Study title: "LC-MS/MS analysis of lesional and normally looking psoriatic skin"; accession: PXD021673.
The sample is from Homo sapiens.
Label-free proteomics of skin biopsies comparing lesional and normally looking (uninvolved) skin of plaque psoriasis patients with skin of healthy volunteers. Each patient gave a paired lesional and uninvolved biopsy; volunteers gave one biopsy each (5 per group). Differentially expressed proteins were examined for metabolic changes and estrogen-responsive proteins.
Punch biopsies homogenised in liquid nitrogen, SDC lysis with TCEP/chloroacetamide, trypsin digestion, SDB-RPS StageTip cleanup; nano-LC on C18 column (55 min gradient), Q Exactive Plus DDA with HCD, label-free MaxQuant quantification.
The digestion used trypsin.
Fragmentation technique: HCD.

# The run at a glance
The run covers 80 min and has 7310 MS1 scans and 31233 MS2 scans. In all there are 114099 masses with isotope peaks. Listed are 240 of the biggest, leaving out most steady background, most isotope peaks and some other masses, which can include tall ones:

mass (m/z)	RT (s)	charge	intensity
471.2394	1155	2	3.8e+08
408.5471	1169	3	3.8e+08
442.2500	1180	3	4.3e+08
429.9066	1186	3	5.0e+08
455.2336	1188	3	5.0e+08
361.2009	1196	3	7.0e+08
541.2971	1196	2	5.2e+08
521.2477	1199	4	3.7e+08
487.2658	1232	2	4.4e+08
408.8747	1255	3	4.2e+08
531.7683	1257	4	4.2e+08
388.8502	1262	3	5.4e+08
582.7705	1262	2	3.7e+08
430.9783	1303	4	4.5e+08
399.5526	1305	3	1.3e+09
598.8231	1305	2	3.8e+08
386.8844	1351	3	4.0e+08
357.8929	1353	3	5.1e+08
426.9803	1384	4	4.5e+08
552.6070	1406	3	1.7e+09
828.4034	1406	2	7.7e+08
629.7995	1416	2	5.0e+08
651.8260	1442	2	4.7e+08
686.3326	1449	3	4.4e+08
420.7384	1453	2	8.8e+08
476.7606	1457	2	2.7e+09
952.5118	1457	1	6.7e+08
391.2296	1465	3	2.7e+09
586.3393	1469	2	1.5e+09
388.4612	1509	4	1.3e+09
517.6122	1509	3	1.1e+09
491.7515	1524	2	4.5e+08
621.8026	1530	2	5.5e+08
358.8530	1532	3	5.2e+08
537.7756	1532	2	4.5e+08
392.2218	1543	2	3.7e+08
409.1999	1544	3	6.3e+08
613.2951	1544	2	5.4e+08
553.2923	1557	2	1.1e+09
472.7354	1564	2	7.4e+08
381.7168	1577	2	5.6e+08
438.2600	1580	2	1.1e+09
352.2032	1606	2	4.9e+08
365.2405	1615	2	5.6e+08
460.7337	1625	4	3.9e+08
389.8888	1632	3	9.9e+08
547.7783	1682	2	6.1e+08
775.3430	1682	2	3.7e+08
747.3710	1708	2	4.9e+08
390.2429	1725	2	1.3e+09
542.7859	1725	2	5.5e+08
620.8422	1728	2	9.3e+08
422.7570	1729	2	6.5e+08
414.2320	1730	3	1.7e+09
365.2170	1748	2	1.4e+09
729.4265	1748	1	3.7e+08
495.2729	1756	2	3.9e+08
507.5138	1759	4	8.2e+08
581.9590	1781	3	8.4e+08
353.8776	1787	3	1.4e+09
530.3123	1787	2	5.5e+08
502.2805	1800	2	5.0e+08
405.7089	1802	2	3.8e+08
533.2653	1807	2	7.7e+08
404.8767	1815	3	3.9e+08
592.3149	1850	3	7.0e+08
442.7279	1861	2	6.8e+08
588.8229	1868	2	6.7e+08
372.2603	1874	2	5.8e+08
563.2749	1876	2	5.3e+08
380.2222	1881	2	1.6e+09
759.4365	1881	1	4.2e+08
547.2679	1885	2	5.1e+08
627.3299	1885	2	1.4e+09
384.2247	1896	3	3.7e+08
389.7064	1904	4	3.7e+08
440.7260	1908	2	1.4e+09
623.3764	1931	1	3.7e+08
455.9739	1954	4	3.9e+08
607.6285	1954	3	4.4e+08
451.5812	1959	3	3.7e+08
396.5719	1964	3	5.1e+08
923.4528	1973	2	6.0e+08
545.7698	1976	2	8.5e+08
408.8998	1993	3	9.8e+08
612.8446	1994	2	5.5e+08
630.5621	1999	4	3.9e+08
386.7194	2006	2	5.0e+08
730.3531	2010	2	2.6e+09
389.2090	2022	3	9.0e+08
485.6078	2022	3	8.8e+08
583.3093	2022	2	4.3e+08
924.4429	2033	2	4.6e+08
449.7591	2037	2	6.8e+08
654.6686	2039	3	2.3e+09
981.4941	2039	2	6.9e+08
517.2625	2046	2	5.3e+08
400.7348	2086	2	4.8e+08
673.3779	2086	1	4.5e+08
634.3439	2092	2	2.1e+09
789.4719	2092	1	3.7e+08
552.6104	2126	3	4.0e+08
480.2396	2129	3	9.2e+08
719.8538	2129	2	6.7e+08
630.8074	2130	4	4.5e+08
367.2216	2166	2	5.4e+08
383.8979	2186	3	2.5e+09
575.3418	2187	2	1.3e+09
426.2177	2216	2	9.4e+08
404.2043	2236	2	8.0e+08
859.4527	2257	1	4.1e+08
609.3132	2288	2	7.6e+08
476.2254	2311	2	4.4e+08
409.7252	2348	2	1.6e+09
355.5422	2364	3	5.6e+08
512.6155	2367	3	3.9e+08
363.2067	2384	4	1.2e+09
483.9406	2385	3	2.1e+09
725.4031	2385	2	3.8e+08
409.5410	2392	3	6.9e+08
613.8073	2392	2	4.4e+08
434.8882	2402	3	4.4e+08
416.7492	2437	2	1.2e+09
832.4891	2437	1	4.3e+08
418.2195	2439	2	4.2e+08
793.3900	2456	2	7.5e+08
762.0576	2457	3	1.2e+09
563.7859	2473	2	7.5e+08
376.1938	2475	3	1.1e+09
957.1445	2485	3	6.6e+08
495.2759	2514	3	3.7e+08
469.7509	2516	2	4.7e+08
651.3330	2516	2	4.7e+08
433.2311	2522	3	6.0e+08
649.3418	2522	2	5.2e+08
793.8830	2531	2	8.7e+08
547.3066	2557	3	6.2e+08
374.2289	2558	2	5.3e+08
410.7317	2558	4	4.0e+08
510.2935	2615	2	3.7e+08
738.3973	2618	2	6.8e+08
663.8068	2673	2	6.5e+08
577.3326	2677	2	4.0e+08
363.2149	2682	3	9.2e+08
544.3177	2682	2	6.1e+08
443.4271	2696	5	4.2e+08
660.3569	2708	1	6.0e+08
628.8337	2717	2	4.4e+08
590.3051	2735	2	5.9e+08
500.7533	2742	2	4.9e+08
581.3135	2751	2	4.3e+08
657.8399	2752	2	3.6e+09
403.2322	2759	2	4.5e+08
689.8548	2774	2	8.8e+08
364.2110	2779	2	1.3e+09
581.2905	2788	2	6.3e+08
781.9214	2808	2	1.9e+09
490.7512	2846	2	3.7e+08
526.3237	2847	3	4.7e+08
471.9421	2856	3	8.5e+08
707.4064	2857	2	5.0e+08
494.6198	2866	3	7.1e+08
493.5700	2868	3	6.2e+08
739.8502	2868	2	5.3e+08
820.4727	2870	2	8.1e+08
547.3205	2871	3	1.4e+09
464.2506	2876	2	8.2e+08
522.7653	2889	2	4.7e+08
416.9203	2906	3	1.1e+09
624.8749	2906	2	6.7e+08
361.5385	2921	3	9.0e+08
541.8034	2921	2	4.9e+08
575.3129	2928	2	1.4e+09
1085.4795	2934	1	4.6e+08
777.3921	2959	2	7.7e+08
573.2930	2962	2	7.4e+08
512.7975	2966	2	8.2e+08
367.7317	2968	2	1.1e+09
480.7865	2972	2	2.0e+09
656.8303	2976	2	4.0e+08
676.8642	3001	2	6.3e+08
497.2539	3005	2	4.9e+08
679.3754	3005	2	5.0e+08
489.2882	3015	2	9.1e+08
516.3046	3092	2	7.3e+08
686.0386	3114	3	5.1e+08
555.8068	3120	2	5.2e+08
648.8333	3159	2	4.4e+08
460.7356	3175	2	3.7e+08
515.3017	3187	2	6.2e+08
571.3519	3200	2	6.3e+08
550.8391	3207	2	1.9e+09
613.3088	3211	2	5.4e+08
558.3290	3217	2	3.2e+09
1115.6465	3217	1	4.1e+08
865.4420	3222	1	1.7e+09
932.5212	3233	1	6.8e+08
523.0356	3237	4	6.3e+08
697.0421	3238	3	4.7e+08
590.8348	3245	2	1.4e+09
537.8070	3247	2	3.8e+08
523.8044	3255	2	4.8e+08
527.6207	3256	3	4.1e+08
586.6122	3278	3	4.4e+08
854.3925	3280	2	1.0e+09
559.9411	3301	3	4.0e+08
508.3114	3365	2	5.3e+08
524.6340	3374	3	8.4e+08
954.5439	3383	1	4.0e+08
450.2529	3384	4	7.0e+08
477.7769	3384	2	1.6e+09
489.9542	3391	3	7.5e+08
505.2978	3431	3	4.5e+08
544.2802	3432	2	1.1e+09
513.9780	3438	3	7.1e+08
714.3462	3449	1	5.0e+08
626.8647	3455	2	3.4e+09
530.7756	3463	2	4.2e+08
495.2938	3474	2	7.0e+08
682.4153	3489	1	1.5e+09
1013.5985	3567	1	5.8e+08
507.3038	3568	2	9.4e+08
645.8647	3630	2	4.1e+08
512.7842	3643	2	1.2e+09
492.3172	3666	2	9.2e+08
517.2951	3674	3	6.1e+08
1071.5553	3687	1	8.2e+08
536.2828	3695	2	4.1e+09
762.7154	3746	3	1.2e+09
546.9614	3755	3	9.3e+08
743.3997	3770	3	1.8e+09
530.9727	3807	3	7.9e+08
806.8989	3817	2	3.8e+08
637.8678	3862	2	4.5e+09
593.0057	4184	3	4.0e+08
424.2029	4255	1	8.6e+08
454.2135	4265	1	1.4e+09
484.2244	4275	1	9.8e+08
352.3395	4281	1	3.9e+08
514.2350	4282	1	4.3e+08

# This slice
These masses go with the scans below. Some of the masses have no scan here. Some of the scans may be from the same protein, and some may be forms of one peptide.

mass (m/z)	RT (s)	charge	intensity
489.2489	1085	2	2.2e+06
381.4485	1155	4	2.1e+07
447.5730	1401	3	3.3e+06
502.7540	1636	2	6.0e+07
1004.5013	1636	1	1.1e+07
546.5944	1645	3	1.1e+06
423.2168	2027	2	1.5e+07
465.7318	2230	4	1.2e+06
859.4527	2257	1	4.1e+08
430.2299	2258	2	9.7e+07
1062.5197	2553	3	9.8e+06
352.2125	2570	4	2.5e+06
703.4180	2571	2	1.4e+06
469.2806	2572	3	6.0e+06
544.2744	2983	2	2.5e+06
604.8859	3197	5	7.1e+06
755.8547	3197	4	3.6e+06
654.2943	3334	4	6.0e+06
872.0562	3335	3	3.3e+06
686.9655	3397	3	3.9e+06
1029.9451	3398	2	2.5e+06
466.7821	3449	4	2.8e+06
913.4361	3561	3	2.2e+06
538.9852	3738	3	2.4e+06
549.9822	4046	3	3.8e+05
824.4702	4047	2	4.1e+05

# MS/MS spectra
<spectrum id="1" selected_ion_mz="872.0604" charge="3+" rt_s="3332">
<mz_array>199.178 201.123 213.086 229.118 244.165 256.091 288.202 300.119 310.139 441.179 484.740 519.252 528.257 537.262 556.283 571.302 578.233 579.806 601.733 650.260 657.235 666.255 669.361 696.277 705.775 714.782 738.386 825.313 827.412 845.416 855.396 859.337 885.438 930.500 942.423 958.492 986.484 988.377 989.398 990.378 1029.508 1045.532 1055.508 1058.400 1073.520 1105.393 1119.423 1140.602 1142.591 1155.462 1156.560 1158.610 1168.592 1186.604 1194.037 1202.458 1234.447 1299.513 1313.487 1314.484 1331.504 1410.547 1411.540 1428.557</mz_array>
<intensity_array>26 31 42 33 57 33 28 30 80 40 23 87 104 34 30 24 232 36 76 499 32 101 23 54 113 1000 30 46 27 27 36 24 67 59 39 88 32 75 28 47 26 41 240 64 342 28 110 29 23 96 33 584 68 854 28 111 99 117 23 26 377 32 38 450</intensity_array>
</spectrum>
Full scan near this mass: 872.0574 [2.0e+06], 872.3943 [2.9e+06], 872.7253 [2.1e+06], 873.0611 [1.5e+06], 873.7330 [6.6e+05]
Candidate sequences:
1. LDGNRISETSLPPDMYEC[Glutathione]LR (90%)
Protein: Lumican (LUM, P51884)
Fragment annotation: 201.123: a2, 213.086: int. PD, 229.118: b2, 288.202: y2, 310.139: int. PPD, 441.179: int. PPDM, 484.740: b9-H2O++, 528.257: b10-H2O++, 537.262: b10++, 556.283: b5, 666.255: y8++, 669.361: b6, 696.277: y3, 705.775: y9-H2O++, 714.782: y9++, 738.386: b7-H2O, 825.313: y4, 885.438: b8, 958.492: a9, 986.484: b9, 988.377: y5, 1055.508: b10-H2O, 1073.520: b10, 1119.423: y6, 1155.462: b18-NH3++, 1158.610: a11, 1168.592: b11-H2O, 1186.604: b11, 1234.447: y7, 1313.487: y8-H2O, 1314.484: y8-NH3, 1331.504: y8, 1410.547: y9-H2O, 1411.540: y9-NH3, 1428.557: y9

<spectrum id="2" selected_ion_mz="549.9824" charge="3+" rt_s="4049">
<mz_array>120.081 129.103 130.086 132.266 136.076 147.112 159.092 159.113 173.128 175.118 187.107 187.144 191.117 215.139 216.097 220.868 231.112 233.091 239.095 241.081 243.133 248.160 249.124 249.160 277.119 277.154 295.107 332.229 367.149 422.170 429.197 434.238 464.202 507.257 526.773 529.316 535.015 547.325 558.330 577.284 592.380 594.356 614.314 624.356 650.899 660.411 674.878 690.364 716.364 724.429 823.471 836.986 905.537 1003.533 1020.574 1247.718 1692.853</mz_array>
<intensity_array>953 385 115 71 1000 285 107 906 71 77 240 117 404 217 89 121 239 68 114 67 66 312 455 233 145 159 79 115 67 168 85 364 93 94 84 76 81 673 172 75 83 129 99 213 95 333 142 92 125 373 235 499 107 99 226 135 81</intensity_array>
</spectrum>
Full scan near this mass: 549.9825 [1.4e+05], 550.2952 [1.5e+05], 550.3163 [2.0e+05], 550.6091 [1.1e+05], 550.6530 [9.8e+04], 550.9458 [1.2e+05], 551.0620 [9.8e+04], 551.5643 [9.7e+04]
Candidate sequences:
1. SVLTGGLDALEFIGKK (99%)
Protein: Protein NOXP20 (FAM114A1, Q8IWE2)
Fragment annotation: 120.081: imm. F, 129.103: y1-H2O, 130.086: y1-NH3, 147.112: y1, 159.113: a2, 187.107: b2, 216.097: int. TGG, 332.229: y3, 429.197: int. DALE, 558.330: y10-H2O++, 592.380: y5, 624.356: y12++, 674.878: y13++, 905.537: y8, 1003.533: y9-NH3, 1020.574: y9, 1247.718: y12

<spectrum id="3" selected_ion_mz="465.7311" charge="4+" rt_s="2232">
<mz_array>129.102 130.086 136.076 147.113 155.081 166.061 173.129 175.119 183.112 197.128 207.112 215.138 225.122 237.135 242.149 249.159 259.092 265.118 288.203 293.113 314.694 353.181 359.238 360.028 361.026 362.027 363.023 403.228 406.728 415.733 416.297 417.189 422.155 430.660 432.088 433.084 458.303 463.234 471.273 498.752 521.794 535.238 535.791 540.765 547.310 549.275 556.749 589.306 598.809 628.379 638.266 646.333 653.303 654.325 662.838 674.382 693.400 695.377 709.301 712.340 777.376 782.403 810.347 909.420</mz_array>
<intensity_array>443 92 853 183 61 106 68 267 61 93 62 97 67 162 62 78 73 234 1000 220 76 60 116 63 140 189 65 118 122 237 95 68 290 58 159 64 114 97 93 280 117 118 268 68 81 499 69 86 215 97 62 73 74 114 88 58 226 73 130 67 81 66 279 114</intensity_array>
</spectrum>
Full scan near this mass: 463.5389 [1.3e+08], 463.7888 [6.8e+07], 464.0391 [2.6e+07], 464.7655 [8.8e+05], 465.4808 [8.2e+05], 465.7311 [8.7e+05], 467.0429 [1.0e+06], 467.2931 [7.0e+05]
Candidate sequences:
1. YEELQVTAGRHGDDLR as its M+1 isotope (99%)
Protein: Keratin, type II cytoskeletal 6C (KRT6C, P48668) (or a close relative)
Fragment annotation: 136.076: imm. Y, 175.119: y1, 242.149: int. LQ, 259.092: int. EE, 265.118: a2, 288.203: y2, 293.113: b2, 403.228: y3, 422.155: b3, 463.234: y8++, 498.752: y9++, 535.238: b4, 540.765: y10-NH3++, 549.275: y10++, 598.809: y11++, 654.325: y12-NH3++, 662.838: y12++, 712.340: y6

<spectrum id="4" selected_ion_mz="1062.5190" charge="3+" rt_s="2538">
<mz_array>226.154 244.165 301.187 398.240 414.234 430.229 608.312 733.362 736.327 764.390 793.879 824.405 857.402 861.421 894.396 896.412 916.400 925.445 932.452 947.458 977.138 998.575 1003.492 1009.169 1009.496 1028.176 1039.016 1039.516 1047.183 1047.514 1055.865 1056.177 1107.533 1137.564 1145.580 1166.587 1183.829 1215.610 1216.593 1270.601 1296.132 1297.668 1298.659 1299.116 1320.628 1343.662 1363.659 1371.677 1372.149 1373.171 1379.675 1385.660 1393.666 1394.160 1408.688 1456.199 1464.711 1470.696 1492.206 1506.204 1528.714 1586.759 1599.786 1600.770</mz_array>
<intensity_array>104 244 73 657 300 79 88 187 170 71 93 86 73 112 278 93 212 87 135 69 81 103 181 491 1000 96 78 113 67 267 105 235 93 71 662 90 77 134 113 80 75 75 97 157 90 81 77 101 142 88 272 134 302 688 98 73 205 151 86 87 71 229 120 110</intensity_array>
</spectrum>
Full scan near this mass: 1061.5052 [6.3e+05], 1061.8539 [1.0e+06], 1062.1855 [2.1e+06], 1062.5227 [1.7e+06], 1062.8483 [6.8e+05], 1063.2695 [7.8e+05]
Candidate sequences: not identified

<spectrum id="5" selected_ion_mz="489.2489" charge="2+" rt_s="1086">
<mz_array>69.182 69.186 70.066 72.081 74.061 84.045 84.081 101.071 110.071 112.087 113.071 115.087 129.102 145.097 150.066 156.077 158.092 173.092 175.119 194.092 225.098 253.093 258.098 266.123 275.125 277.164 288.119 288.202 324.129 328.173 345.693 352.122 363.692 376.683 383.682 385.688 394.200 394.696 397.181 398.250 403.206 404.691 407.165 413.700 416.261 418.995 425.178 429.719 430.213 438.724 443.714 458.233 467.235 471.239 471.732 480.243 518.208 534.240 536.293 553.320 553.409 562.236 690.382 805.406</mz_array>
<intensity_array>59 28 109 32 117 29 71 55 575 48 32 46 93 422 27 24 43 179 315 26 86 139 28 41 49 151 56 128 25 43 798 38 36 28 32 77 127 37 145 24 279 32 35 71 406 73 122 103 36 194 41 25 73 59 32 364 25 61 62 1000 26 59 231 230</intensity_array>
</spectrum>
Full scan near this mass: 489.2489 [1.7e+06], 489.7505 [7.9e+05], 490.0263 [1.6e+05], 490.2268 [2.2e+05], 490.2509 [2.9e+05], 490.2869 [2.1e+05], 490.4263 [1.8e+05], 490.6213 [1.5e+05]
Candidate sequences:
1. TADHHQLR (99%)
Protein: Plakophilin-3 (PKP3, Q9Y446)
Fragment annotation: 74.061: a1, 84.045: imm. Q-NH3, 101.071: imm. Q, 110.071: imm. H, 112.087: imm. R-NH3, 145.097: a2, 158.092: y1-NH3, 173.092: b2, 175.119: y1, 225.098: int. DH-CO, 253.093: int. DH, 266.123: int. HQ, 275.125: int. HH, 277.164: y4++, 288.119: b3, 288.202: y2, 324.129: int. ADH, 345.693: y5++, 394.200: y6-H2O++, 394.696: y6-NH3++, 397.181: a4, 398.250: y3-H2O, 403.206: y6++, 407.165: b4-H2O, 416.261: y3, 425.178: b4, 429.719: y7-H2O++, 430.213: y7-NH3++, 438.724: y7++, 480.243: precursor-H2O++, 518.208: int. DHHQ, 534.240: a5, 536.293: y4-NH3, 553.320: y4, 562.236: b5, 690.382: y5, 805.406: y6

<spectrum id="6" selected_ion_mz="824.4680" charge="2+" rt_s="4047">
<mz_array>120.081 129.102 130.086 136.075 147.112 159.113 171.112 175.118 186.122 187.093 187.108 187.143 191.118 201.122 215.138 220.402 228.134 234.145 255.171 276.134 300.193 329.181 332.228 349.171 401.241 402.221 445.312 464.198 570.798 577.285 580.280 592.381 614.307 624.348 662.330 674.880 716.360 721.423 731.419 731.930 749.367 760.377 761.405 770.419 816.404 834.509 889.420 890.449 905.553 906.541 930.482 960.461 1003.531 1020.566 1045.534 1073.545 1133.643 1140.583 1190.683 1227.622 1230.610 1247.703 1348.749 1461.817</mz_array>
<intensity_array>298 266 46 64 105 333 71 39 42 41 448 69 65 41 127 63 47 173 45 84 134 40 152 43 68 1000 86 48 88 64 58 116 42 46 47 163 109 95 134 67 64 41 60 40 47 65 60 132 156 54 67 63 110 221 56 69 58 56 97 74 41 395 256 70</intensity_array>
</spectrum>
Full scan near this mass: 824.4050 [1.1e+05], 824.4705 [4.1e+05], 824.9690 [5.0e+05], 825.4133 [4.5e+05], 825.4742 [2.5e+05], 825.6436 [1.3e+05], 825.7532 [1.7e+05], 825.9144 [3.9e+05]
The same neutral mass as scan 2, in a different charge state and at about the same time. Recurring here: scan 2's y1, y3, y5, y8, y9, y12, y12++ and y13++.
Candidate sequences:
1. SVLTGGLDALEFIGKK (99%)
Protein: Protein NOXP20 (FAM114A1, Q8IWE2)
Fragment annotation: 120.081: imm. F, 129.102: y1-H2O, 130.086: y1-NH3, 147.112: y1, 159.113: a2, 171.112: int. GL, 186.122: int. GK, 187.108: b2, 187.143: int. LT-CO, 215.138: int. LT, 228.134: int. GGL, 300.193: b3, 329.181: int. LTGG, 332.228: y3, 401.241: b4, 445.312: y4, 592.381: y5, 624.348: y12++, 674.880: y13++, 721.423: y6, 731.419: y14++, 834.509: y7, 905.553: y8, 1003.531: y9-NH3, 1020.566: y9, 1133.643: y10, 1190.683: y11, 1247.703: y12, 1348.749: y13, 1461.817: y14

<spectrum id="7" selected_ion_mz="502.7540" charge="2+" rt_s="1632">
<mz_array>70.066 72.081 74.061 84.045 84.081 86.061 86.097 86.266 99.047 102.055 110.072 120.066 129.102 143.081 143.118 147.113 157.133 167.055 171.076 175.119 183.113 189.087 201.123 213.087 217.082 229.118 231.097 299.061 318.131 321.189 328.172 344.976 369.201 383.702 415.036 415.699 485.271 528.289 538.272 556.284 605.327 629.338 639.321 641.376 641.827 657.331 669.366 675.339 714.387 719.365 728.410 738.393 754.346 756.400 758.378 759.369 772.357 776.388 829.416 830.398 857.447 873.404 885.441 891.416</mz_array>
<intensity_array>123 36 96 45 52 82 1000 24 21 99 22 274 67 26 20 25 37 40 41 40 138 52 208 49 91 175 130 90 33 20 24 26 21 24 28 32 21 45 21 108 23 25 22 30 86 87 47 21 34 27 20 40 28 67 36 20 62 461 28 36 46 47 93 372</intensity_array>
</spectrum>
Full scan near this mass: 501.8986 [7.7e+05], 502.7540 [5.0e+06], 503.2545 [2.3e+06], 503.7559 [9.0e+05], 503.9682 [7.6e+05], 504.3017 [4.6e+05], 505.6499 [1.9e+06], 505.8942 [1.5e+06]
Against scan 1, the neutral mass is about 1609.67 Da lighter. The peaks in common include that scan's b2, b5, b6 and b8.
Candidate sequences:
1. LDGNRISET (99%)
Protein: Lumican (LUM, P51884)
Fragment annotation: 74.061: imm. T, 84.045: imm. E-H2O, 86.097: imm. L/I, 102.055: y1-H2O, 120.066: y1, 189.087: int. SE-CO, 201.123: a2, 217.082: int. SE, 229.118: b2, 231.097: y2-H2O, 318.131: y3-H2O, 328.172: int. GNR, 528.289: a5, 538.272: b5-H2O, 556.284: b5, 605.327: y5, 641.376: a6, 669.366: b6, 719.365: y6, 738.393: b7-H2O, 756.400: b7, 758.378: y7-H2O, 759.369: y7-NH3, 776.388: y7, 857.447: a8, 873.404: y8-H2O, 885.441: b8, 891.416: y8

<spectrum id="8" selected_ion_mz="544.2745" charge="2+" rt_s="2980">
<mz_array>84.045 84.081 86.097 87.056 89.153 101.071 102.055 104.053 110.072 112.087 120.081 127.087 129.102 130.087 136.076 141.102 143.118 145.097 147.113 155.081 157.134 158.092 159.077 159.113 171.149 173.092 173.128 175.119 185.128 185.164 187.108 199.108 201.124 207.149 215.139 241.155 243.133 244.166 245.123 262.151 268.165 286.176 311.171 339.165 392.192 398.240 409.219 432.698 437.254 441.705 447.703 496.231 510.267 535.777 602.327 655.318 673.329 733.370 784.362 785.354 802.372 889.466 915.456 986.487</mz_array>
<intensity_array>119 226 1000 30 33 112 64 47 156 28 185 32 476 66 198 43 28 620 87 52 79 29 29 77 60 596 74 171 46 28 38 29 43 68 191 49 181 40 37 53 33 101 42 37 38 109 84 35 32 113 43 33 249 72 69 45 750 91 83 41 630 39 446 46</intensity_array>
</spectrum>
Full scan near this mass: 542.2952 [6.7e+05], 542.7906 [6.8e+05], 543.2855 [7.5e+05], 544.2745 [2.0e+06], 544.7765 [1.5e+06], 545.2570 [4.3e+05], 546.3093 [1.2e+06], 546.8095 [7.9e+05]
Candidate sequences:
1. TALEYTFSR (99%)
Protein: Sodium/potassium-transporting ATPase subunit beta-3 (ATP1B3, P54709)
Fragment annotation: 84.045: imm. E-H2O, 86.097: imm. L/I, 102.055: imm. E, 112.087: imm. R-NH3, 120.081: imm. F, 136.076: imm. Y, 145.097: a2, 155.081: b2-H2O, 157.134: int. AL-CO, 158.092: y1-NH3, 173.092: b2, 175.119: y1, 185.128: int. AL, 215.139: int. LE-CO, 243.133: int. LE, 245.123: y2-NH3, 262.151: y2, 268.165: b3-H2O, 286.176: b3, 392.192: y3-NH3, 409.219: y3, 510.267: y4, 655.318: y5-H2O, 673.329: y5, 784.362: y6-H2O, 802.372: y6, 915.456: y7, 986.487: y8

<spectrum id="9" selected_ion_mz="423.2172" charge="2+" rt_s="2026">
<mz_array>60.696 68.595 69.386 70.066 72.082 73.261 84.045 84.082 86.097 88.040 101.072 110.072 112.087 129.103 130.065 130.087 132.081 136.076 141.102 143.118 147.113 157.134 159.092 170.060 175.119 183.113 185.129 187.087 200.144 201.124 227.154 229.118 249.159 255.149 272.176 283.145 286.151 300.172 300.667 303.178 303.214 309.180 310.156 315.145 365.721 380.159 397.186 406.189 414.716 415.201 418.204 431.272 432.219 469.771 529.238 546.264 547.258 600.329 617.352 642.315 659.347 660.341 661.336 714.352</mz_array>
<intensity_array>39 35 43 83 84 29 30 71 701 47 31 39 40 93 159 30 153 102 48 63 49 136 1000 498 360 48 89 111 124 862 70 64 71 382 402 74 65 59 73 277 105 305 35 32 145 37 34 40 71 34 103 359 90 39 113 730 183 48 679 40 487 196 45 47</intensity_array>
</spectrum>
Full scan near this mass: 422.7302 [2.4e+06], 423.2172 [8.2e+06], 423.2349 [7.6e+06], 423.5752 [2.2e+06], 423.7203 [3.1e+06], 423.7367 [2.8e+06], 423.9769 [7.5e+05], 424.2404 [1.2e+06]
Candidate sequences:
1. WIADGQR (40%)
Protein: tRNA (guanine(10)-N(2))-methyltransferase TRMT11 (TRMT11, Q7Z4G4), if the peptide is right
Fragment annotation: 84.045: imm. Q-NH3, 86.097: imm. L/I, 88.040: imm. D, 101.072: imm. Q, 112.087: imm. R-NH3, 159.092: imm. W, 175.119: y1, 272.176: a2, 286.151: y2-NH3, 300.172: b2, 303.178: y2, 529.238: y5-NH3, 546.264: y5, 659.347: y6

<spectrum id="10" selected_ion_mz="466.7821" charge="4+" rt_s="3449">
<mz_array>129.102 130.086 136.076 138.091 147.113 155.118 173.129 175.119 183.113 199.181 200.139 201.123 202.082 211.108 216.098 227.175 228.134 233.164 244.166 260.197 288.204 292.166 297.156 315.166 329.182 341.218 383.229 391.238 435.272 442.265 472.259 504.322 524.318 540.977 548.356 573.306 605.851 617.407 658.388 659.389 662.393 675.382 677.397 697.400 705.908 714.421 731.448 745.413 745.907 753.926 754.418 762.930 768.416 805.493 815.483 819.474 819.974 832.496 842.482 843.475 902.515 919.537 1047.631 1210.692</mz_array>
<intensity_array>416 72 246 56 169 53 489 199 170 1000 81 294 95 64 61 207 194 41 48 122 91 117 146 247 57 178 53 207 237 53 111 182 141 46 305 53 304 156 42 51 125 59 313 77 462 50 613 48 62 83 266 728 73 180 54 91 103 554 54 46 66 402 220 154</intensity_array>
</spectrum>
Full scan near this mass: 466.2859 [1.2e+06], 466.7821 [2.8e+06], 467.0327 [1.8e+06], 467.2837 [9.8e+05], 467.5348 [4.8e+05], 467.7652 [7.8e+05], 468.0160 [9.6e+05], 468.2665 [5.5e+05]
Candidate sequences:
1. LIINSLYKNKEIFLR (99%)
Protein: Endoplasmin (HSP90B1, P14625)
Fragment annotation: 136.076: imm. Y, 173.129: int. SL-CO, 175.119: y1, 183.113: int. SL-H2O, 199.181: a2, 200.139: int. IN-CO, 201.123: int. SL, 202.082: int. NS, 227.175: b2, 228.134: int. IN, 288.204: y2, 292.166: int. YK, 297.156: int. INS-H2O, 315.166: int. INS, 341.218: int. IIN, 435.272: y3, 524.318: y8++, 548.356: y4, 605.851: y9++, 659.389: y5-H2O, 662.393: y10++, 677.397: y5, 697.400: y11-NH3++, 705.908: y11++, 753.926: y12-H2O++, 754.418: y12-NH3++, 762.930: y12++, 805.493: y6, 819.474: y13++, 819.974: y13++ 13C, 902.515: y7-NH3, 919.537: y7, 1047.631: y8, 1210.692: y9

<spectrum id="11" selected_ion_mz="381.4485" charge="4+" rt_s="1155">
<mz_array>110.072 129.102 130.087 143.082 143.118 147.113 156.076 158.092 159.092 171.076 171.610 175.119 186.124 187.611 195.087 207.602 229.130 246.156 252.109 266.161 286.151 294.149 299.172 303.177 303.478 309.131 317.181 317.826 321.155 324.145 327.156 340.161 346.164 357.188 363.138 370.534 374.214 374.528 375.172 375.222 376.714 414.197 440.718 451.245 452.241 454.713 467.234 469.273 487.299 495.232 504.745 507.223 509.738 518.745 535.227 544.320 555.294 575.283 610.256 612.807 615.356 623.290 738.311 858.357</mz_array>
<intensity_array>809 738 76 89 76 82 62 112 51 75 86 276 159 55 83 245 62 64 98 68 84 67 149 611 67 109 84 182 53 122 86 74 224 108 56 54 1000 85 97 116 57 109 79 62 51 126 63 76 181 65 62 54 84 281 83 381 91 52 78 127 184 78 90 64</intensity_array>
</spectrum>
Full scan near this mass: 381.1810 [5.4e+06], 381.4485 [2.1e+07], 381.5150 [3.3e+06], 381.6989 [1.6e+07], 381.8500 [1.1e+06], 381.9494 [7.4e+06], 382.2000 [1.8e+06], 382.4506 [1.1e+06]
Candidate sequences:
1. GAEAYHFFILAQR (60%)
Protein: WD repeat-containing protein 35 (WDR35, Q9P2L0), if the peptide is right
Fragment annotation: 110.072: imm. H, 158.092: y1-NH3, 175.119: y1, 187.611: y3++, 286.151: y2-NH3, 303.177: y2, 357.188: y3-NH3, 374.214: y3, 487.299: y4, 509.738: b9-H2O++, 518.745: b9++

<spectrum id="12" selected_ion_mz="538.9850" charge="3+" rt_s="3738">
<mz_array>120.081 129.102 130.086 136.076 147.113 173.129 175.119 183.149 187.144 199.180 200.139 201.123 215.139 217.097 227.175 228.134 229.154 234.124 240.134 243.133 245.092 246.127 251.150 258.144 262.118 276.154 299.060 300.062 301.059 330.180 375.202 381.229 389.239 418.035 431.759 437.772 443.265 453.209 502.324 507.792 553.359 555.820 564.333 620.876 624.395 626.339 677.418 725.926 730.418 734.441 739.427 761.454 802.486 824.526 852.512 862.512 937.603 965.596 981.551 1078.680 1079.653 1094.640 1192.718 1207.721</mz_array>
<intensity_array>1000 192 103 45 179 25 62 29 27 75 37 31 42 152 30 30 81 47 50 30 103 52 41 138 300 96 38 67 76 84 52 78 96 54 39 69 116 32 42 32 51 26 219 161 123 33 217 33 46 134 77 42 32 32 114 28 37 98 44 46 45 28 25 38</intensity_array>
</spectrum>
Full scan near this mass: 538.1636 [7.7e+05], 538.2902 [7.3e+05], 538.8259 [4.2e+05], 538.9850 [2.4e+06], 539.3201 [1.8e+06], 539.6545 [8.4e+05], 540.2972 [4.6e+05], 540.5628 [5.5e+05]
Candidate sequences:
1. FNLILRQPMILEK (99%)
Protein: Elongation factor Tu, mitochondrial (TUFM, P49411)
Fragment annotation: 120.081: imm. F, 129.102: y1-H2O, 130.086: y1-NH3, 147.113: y1, 199.180: int. LI-CO, 200.139: int. NL-CO, 215.139: int. LE-CO, 227.175: int. LI, 228.134: int. NL, 234.124: a2, 243.133: int. LE, 245.092: b2-NH3, 258.144: y2-H2O, 262.118: b2, 276.154: y2, 375.202: b3, 389.239: y3, 443.265: b7++, 502.324: y4, 507.792: y8++, 555.820: y9-NH3++, 564.333: y9++, 620.876: y10++, 677.418: y11++, 730.418: y6, 734.441: y12++

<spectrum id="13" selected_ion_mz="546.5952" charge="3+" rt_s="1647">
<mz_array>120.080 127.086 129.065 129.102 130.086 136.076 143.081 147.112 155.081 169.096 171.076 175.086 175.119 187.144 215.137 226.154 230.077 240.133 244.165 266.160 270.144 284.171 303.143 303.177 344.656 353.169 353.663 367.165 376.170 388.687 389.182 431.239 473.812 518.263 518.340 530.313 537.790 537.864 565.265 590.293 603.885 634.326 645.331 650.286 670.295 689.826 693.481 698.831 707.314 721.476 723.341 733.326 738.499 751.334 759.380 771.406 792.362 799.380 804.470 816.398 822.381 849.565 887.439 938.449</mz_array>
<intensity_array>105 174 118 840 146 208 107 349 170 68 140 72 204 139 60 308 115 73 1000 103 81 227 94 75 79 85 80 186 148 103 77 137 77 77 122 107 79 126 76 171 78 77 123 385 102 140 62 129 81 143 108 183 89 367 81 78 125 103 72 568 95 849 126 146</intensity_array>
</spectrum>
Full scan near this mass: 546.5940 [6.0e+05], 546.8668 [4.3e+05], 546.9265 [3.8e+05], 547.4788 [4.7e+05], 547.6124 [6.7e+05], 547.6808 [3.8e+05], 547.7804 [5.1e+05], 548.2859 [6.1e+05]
Candidate sequences:
1. YRESNTAGNDVFHK (99%)
Protein: Chloride intracellular channel protein 3 (CLIC3, O95833)
Fragment annotation: 120.080: imm. F, 129.102: y1-H2O, 130.086: y1-NH3, 136.076: imm. Y, 147.112: y1, 266.160: y2-H2O, 284.171: y2, 303.143: b2-NH3, 367.165: b6-H2O++, 376.170: b6++, 431.239: y3, 530.313: y4, 645.331: y5, 650.286: b5, 723.341: a6, 733.326: b6-H2O, 751.334: b6, 759.380: y6, 799.380: y7-NH3, 816.398: y7, 822.381: b7, 887.439: y8

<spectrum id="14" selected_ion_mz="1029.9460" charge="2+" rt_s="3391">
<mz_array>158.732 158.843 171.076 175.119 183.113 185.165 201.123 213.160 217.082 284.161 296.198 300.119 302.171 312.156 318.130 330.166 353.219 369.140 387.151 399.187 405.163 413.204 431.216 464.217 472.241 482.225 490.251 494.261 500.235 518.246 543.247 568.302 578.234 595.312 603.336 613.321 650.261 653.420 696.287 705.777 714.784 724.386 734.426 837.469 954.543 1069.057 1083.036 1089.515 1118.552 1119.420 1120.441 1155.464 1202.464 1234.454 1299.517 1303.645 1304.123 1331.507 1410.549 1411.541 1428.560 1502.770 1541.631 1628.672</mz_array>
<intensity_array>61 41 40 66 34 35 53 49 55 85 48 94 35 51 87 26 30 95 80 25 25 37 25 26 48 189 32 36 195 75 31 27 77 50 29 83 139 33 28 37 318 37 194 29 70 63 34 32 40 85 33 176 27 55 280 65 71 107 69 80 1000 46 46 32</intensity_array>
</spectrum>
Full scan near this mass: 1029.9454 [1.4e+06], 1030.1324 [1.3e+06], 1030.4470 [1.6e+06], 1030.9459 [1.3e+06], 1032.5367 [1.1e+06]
Against scan 1, the neutral mass is about 555.28 Da lighter. Shared peaks include scan 1's y3, y6, y7, y8, y9 and y9++. Moved by the same mass: that scan's b10 to 518.246 (b5 here).
Candidate sequences:
1. ISETSLPPDMYEC[Glutathione]LR (85%)
Protein: Lumican (LUM, P51884)
Fragment annotation: 175.119: y1, 183.113: b2-H2O, 201.123: b2, 217.082: int. SE, 300.119: int. SET-H2O, 302.171: a3, 312.156: b3-H2O, 318.130: int. SET, 330.166: b3, 405.163: int. SETS, 413.204: b4-H2O, 431.216: b4, 490.251: a5, 500.235: b5-H2O, 518.246: b5, 613.321: b6-H2O, 696.287: y3, 705.777: y9-H2O++, 714.784: y9++, 1119.420: y6, 1234.454: y7, 1331.507: y8, 1410.549: y9-H2O, 1411.541: y9-NH3, 1428.560: y9, 1541.631: y10, 1628.672: y11

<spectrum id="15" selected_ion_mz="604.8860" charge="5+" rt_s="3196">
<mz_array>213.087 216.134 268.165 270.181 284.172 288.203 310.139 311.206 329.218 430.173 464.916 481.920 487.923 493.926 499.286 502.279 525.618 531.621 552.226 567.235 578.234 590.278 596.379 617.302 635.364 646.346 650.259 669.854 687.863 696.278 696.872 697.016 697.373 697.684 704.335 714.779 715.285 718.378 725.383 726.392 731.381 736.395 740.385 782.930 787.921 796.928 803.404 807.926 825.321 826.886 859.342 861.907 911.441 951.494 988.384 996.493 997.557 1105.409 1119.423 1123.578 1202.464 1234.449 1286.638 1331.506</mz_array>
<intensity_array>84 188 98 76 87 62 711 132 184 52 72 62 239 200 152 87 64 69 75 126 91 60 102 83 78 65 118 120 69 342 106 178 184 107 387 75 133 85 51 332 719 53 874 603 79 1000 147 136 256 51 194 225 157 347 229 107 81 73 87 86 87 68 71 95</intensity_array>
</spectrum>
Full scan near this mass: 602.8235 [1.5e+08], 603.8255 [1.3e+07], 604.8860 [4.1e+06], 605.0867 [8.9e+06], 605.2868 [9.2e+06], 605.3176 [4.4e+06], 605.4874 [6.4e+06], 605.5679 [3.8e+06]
Relative to scan 1, the neutral mass is about 406.23 Da heavier. Recurring here: that scan's y2, y3, y4, y5, y6, y7, y8 and y9++. Shifted by that mass, divided by the ion's charge: scan 1's b2 to 635.364 (b5 here), b10++ to 740.385 (b13++ here).
Candidate sequences:
1. HLRLDGNRISETSLPPDMYEC[Glutathione]LR (90%)
Protein: Lumican (LUM, P51884)
Fragment annotation: 213.087: int. PD, 288.203: y2, 310.139: int. PPD, 464.916: b12+++, 493.926: b13+++, 531.621: b14+++, 635.364: b5, 646.346: b11++, 687.863: b12-H2O++, 696.278: y3, 696.872: b12++, 714.779: y9++, 731.381: b13-H2O++, 740.385: b13++, 787.921: b14-H2O++, 796.928: b14++, 825.321: y4, 951.494: b17++, 988.384: y5, 1119.423: y6, 1234.449: y7, 1331.506: y8

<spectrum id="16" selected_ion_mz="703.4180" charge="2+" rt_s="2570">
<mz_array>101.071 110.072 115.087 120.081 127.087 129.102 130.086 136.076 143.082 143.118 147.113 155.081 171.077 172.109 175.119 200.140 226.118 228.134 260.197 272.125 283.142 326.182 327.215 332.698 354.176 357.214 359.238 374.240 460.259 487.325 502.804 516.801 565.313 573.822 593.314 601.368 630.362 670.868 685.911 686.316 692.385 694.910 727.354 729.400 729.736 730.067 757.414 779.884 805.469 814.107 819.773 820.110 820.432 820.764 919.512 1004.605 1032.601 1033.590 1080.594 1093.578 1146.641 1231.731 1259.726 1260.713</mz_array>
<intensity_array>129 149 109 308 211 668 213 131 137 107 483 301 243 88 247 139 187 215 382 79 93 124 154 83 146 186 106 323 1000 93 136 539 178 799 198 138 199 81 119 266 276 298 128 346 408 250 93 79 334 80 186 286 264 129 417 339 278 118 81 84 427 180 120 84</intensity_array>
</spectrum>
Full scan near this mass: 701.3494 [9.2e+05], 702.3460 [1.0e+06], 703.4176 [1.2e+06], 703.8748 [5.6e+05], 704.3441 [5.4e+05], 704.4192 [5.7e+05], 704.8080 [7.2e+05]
Candidate sequences:
1. GIRHEVININLK (99%)
Protein: Glutathione S-transferase omega-1 (GSTO1, P78417)
Fragment annotation: 110.072: imm. H, 129.102: y1-H2O, 130.086: y1-NH3, 143.118: a2, 147.113: y1, 200.140: int. IN-CO, 228.134: int. IN, 260.197: y2, 327.215: b3, 357.214: y3-NH3, 374.240: y3, 460.259: b8++, 487.325: y4, 516.801: b9++, 565.313: b10-NH3++, 573.822: b10++, 593.314: b5, 601.368: y5, 630.362: b11++, 692.385: b6, 694.910: precursor-NH3++, 805.469: b7, 919.512: b8, 1004.605: a9, 1032.601: b9, 1146.641: b10, 1231.731: a11, 1259.726: b11

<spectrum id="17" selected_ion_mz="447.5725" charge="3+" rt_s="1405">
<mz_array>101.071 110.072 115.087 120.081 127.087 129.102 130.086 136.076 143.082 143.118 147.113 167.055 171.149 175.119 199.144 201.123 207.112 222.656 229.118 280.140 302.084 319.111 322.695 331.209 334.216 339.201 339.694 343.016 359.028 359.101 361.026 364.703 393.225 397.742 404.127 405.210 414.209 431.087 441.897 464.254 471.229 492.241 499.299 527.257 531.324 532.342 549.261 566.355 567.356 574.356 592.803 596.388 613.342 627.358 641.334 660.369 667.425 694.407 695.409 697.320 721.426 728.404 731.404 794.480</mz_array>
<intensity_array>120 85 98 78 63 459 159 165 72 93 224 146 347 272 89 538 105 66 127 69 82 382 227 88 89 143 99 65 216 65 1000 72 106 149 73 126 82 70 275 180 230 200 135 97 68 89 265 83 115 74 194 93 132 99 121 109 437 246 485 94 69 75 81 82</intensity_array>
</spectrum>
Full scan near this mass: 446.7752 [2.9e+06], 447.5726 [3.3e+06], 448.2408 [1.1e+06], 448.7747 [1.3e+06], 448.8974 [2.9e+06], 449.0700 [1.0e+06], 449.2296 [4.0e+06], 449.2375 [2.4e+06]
Candidate sequences:
1. RGAEGPEAERLR (99%)
Protein: Plakophilin-3 (PKP3, Q9Y446)
Fragment annotation: 175.119: y1, 222.656: y3++, 322.695: y5++, 414.209: b4, 441.897: precursor-NH3+++, 464.254: y8++, 471.229: b5, 527.257: b10++, 592.803: y11++, 627.358: y5-NH3, 697.320: b7

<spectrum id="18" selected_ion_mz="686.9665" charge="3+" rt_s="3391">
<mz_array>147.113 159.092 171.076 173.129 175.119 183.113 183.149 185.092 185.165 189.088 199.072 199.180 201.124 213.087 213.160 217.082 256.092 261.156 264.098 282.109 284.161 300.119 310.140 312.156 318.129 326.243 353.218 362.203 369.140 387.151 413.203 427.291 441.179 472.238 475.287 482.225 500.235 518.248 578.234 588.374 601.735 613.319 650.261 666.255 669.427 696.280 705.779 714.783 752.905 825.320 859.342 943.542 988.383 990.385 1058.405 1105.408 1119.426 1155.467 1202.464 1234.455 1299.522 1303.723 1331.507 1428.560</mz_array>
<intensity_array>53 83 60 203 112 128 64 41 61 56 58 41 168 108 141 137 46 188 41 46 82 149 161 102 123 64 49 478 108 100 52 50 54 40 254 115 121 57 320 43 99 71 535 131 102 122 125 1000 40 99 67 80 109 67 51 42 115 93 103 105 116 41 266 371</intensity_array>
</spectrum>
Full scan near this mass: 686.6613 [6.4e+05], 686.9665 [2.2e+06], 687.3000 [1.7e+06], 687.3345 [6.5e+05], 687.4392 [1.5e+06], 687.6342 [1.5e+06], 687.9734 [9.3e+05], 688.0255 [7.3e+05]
The same neutral mass as scan 14, at another charge and at about the same time. Shared peaks include scan 14's b5, y1, y3, y6, y7, y8, y9 and y9++.
Candidate sequences:
1. ISETSLPPDMYEC[Glutathione]LR (90%)
Protein: Lumican (LUM, P51884)
Fragment annotation: 171.076: int. TS-H2O, 173.129: a2, 175.119: y1, 183.113: b2-H2O, 185.092: int. PD-CO, 189.088: int. TS, 199.072: int. SE-H2O, 201.124: b2, 213.087: int. PD, 217.082: int. SE, 300.119: int. SET-H2O, 310.140: int. PPD, 312.156: b3-H2O, 318.129: int. SET, 413.203: b4-H2O, 441.179: int. PPDM, 500.235: b5-H2O, 518.248: b5, 613.319: b6-H2O, 666.255: y8++, 696.280: y3, 705.779: y9-H2O++, 714.783: y9++, 825.320: y4, 988.383: y5, 1119.426: y6, 1234.455: y7, 1331.507: y8, 1428.560: y9

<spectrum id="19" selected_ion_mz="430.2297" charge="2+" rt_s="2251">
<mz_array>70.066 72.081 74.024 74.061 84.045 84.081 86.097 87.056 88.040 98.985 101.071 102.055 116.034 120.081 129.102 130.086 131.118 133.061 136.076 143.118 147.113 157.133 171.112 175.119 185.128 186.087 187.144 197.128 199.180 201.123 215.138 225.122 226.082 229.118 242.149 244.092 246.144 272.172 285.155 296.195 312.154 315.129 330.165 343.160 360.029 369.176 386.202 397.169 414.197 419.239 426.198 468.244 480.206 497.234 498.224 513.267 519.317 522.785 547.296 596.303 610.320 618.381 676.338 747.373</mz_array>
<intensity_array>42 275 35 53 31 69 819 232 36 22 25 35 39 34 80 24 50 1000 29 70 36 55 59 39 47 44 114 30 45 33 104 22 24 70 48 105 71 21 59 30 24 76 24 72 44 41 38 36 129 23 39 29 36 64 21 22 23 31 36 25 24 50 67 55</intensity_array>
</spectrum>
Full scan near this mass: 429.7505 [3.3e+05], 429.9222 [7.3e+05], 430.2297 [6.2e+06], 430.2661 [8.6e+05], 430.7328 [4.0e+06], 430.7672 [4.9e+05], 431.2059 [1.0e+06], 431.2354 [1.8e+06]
Candidate sequences:
1. VANEVTLN (99%)
Protein: Lumican (LUM, P51884)
Fragment annotation: 72.081: imm. V, 74.061: imm. T, 84.045: imm. E-H2O, 86.097: imm. L/I, 87.056: imm. N, 102.055: imm. E, 116.034: y1-NH3, 133.061: y1, 143.118: a2, 171.112: b2, 186.087: int. AN, 187.144: int. TL-CO, 197.128: int. TL-H2O, 201.123: int. VT, 215.138: int. TL, 226.082: int. NE-H2O, 229.118: y2-NH3, 244.092: int. NE, 246.144: y2, 285.155: b3, 315.129: int. ANE, 330.165: y3-NH3, 343.160: int. NEV, 386.202: a4, 397.169: b4-NH3, 414.197: b4, 513.267: b5, 596.303: b6-H2O

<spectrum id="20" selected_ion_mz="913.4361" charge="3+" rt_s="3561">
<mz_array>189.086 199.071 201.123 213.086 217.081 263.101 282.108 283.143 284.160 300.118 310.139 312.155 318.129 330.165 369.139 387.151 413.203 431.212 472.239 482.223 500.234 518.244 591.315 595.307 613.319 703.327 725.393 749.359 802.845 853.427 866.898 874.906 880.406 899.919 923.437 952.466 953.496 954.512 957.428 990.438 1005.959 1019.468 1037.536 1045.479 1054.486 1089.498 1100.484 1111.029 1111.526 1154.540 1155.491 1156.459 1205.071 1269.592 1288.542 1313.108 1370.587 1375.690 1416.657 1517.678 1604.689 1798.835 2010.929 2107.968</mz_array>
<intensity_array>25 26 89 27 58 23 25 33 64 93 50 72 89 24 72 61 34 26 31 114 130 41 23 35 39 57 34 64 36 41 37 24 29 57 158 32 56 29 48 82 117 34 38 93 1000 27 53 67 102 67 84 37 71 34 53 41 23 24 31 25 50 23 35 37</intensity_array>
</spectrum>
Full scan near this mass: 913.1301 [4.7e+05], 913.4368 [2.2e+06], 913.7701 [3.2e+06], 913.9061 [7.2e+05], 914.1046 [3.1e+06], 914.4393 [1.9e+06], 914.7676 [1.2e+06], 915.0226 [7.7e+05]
Candidate sequences: none found

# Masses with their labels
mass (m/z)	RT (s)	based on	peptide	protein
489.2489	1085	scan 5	TADHHQLR	PKP3
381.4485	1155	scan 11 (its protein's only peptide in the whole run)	GAEAYHFFILAQR (uncertain)	WDR35, if the peptide is right (rests on one peptide)
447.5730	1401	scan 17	RGAEGPEAERLR	PKP3
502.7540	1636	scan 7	LDGNRISET	LUM
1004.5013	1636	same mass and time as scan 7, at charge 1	LDGNRISET	LUM
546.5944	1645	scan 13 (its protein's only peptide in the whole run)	YRESNTAGNDVFHK	CLIC3 (rests on one peptide)
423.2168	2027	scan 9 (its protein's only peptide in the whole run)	WIADGQR (only a guess)	TRMT11, if the peptide is right (rests on one peptide)
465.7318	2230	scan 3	YEELQVTAGRHGDDLR as its M+1 isotope	KRT6C (or a close relative)
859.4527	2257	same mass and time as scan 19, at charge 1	VANEVTLN	LUM
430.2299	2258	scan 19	VANEVTLN	LUM
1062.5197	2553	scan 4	unknown	-
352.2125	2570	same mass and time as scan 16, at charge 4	GIRHEVININLK	GSTO1
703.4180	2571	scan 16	GIRHEVININLK	GSTO1
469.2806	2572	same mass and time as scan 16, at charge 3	GIRHEVININLK	GSTO1
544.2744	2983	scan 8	TALEYTFSR	ATP1B3
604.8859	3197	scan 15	HLRLDGNRISETSLPPDMYEC[Glutathione]LR	LUM
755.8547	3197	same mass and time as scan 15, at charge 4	HLRLDGNRISETSLPPDMYEC[Glutathione]LR	LUM
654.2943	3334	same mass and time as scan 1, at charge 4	LDGNRISETSLPPDMYEC[Glutathione]LR	LUM
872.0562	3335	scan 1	LDGNRISETSLPPDMYEC[Glutathione]LR	LUM
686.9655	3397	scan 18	ISETSLPPDMYEC[Glutathione]LR	LUM
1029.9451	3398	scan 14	ISETSLPPDMYEC[Glutathione]LR	LUM
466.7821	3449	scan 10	LIINSLYKNKEIFLR	HSP90B1
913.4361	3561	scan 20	unknown	-
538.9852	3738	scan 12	FNLILRQPMILEK	TUFM
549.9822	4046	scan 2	SVLTGGLDALEFIGKK	FAM114A1
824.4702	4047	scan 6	SVLTGGLDALEFIGKK	FAM114A1

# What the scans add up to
- Scans 1, 7, 14, 15, 18 and 19: 5 peptides of Lumican (LUM, P51884). These scans cover residues 308-338 of its 338 residues.
- Scans 5 and 17: 2 peptides of Plakophilin-3 (PKP3, Q9Y446). These scans cover residues 31-42 and 666-673 of its 797 residues.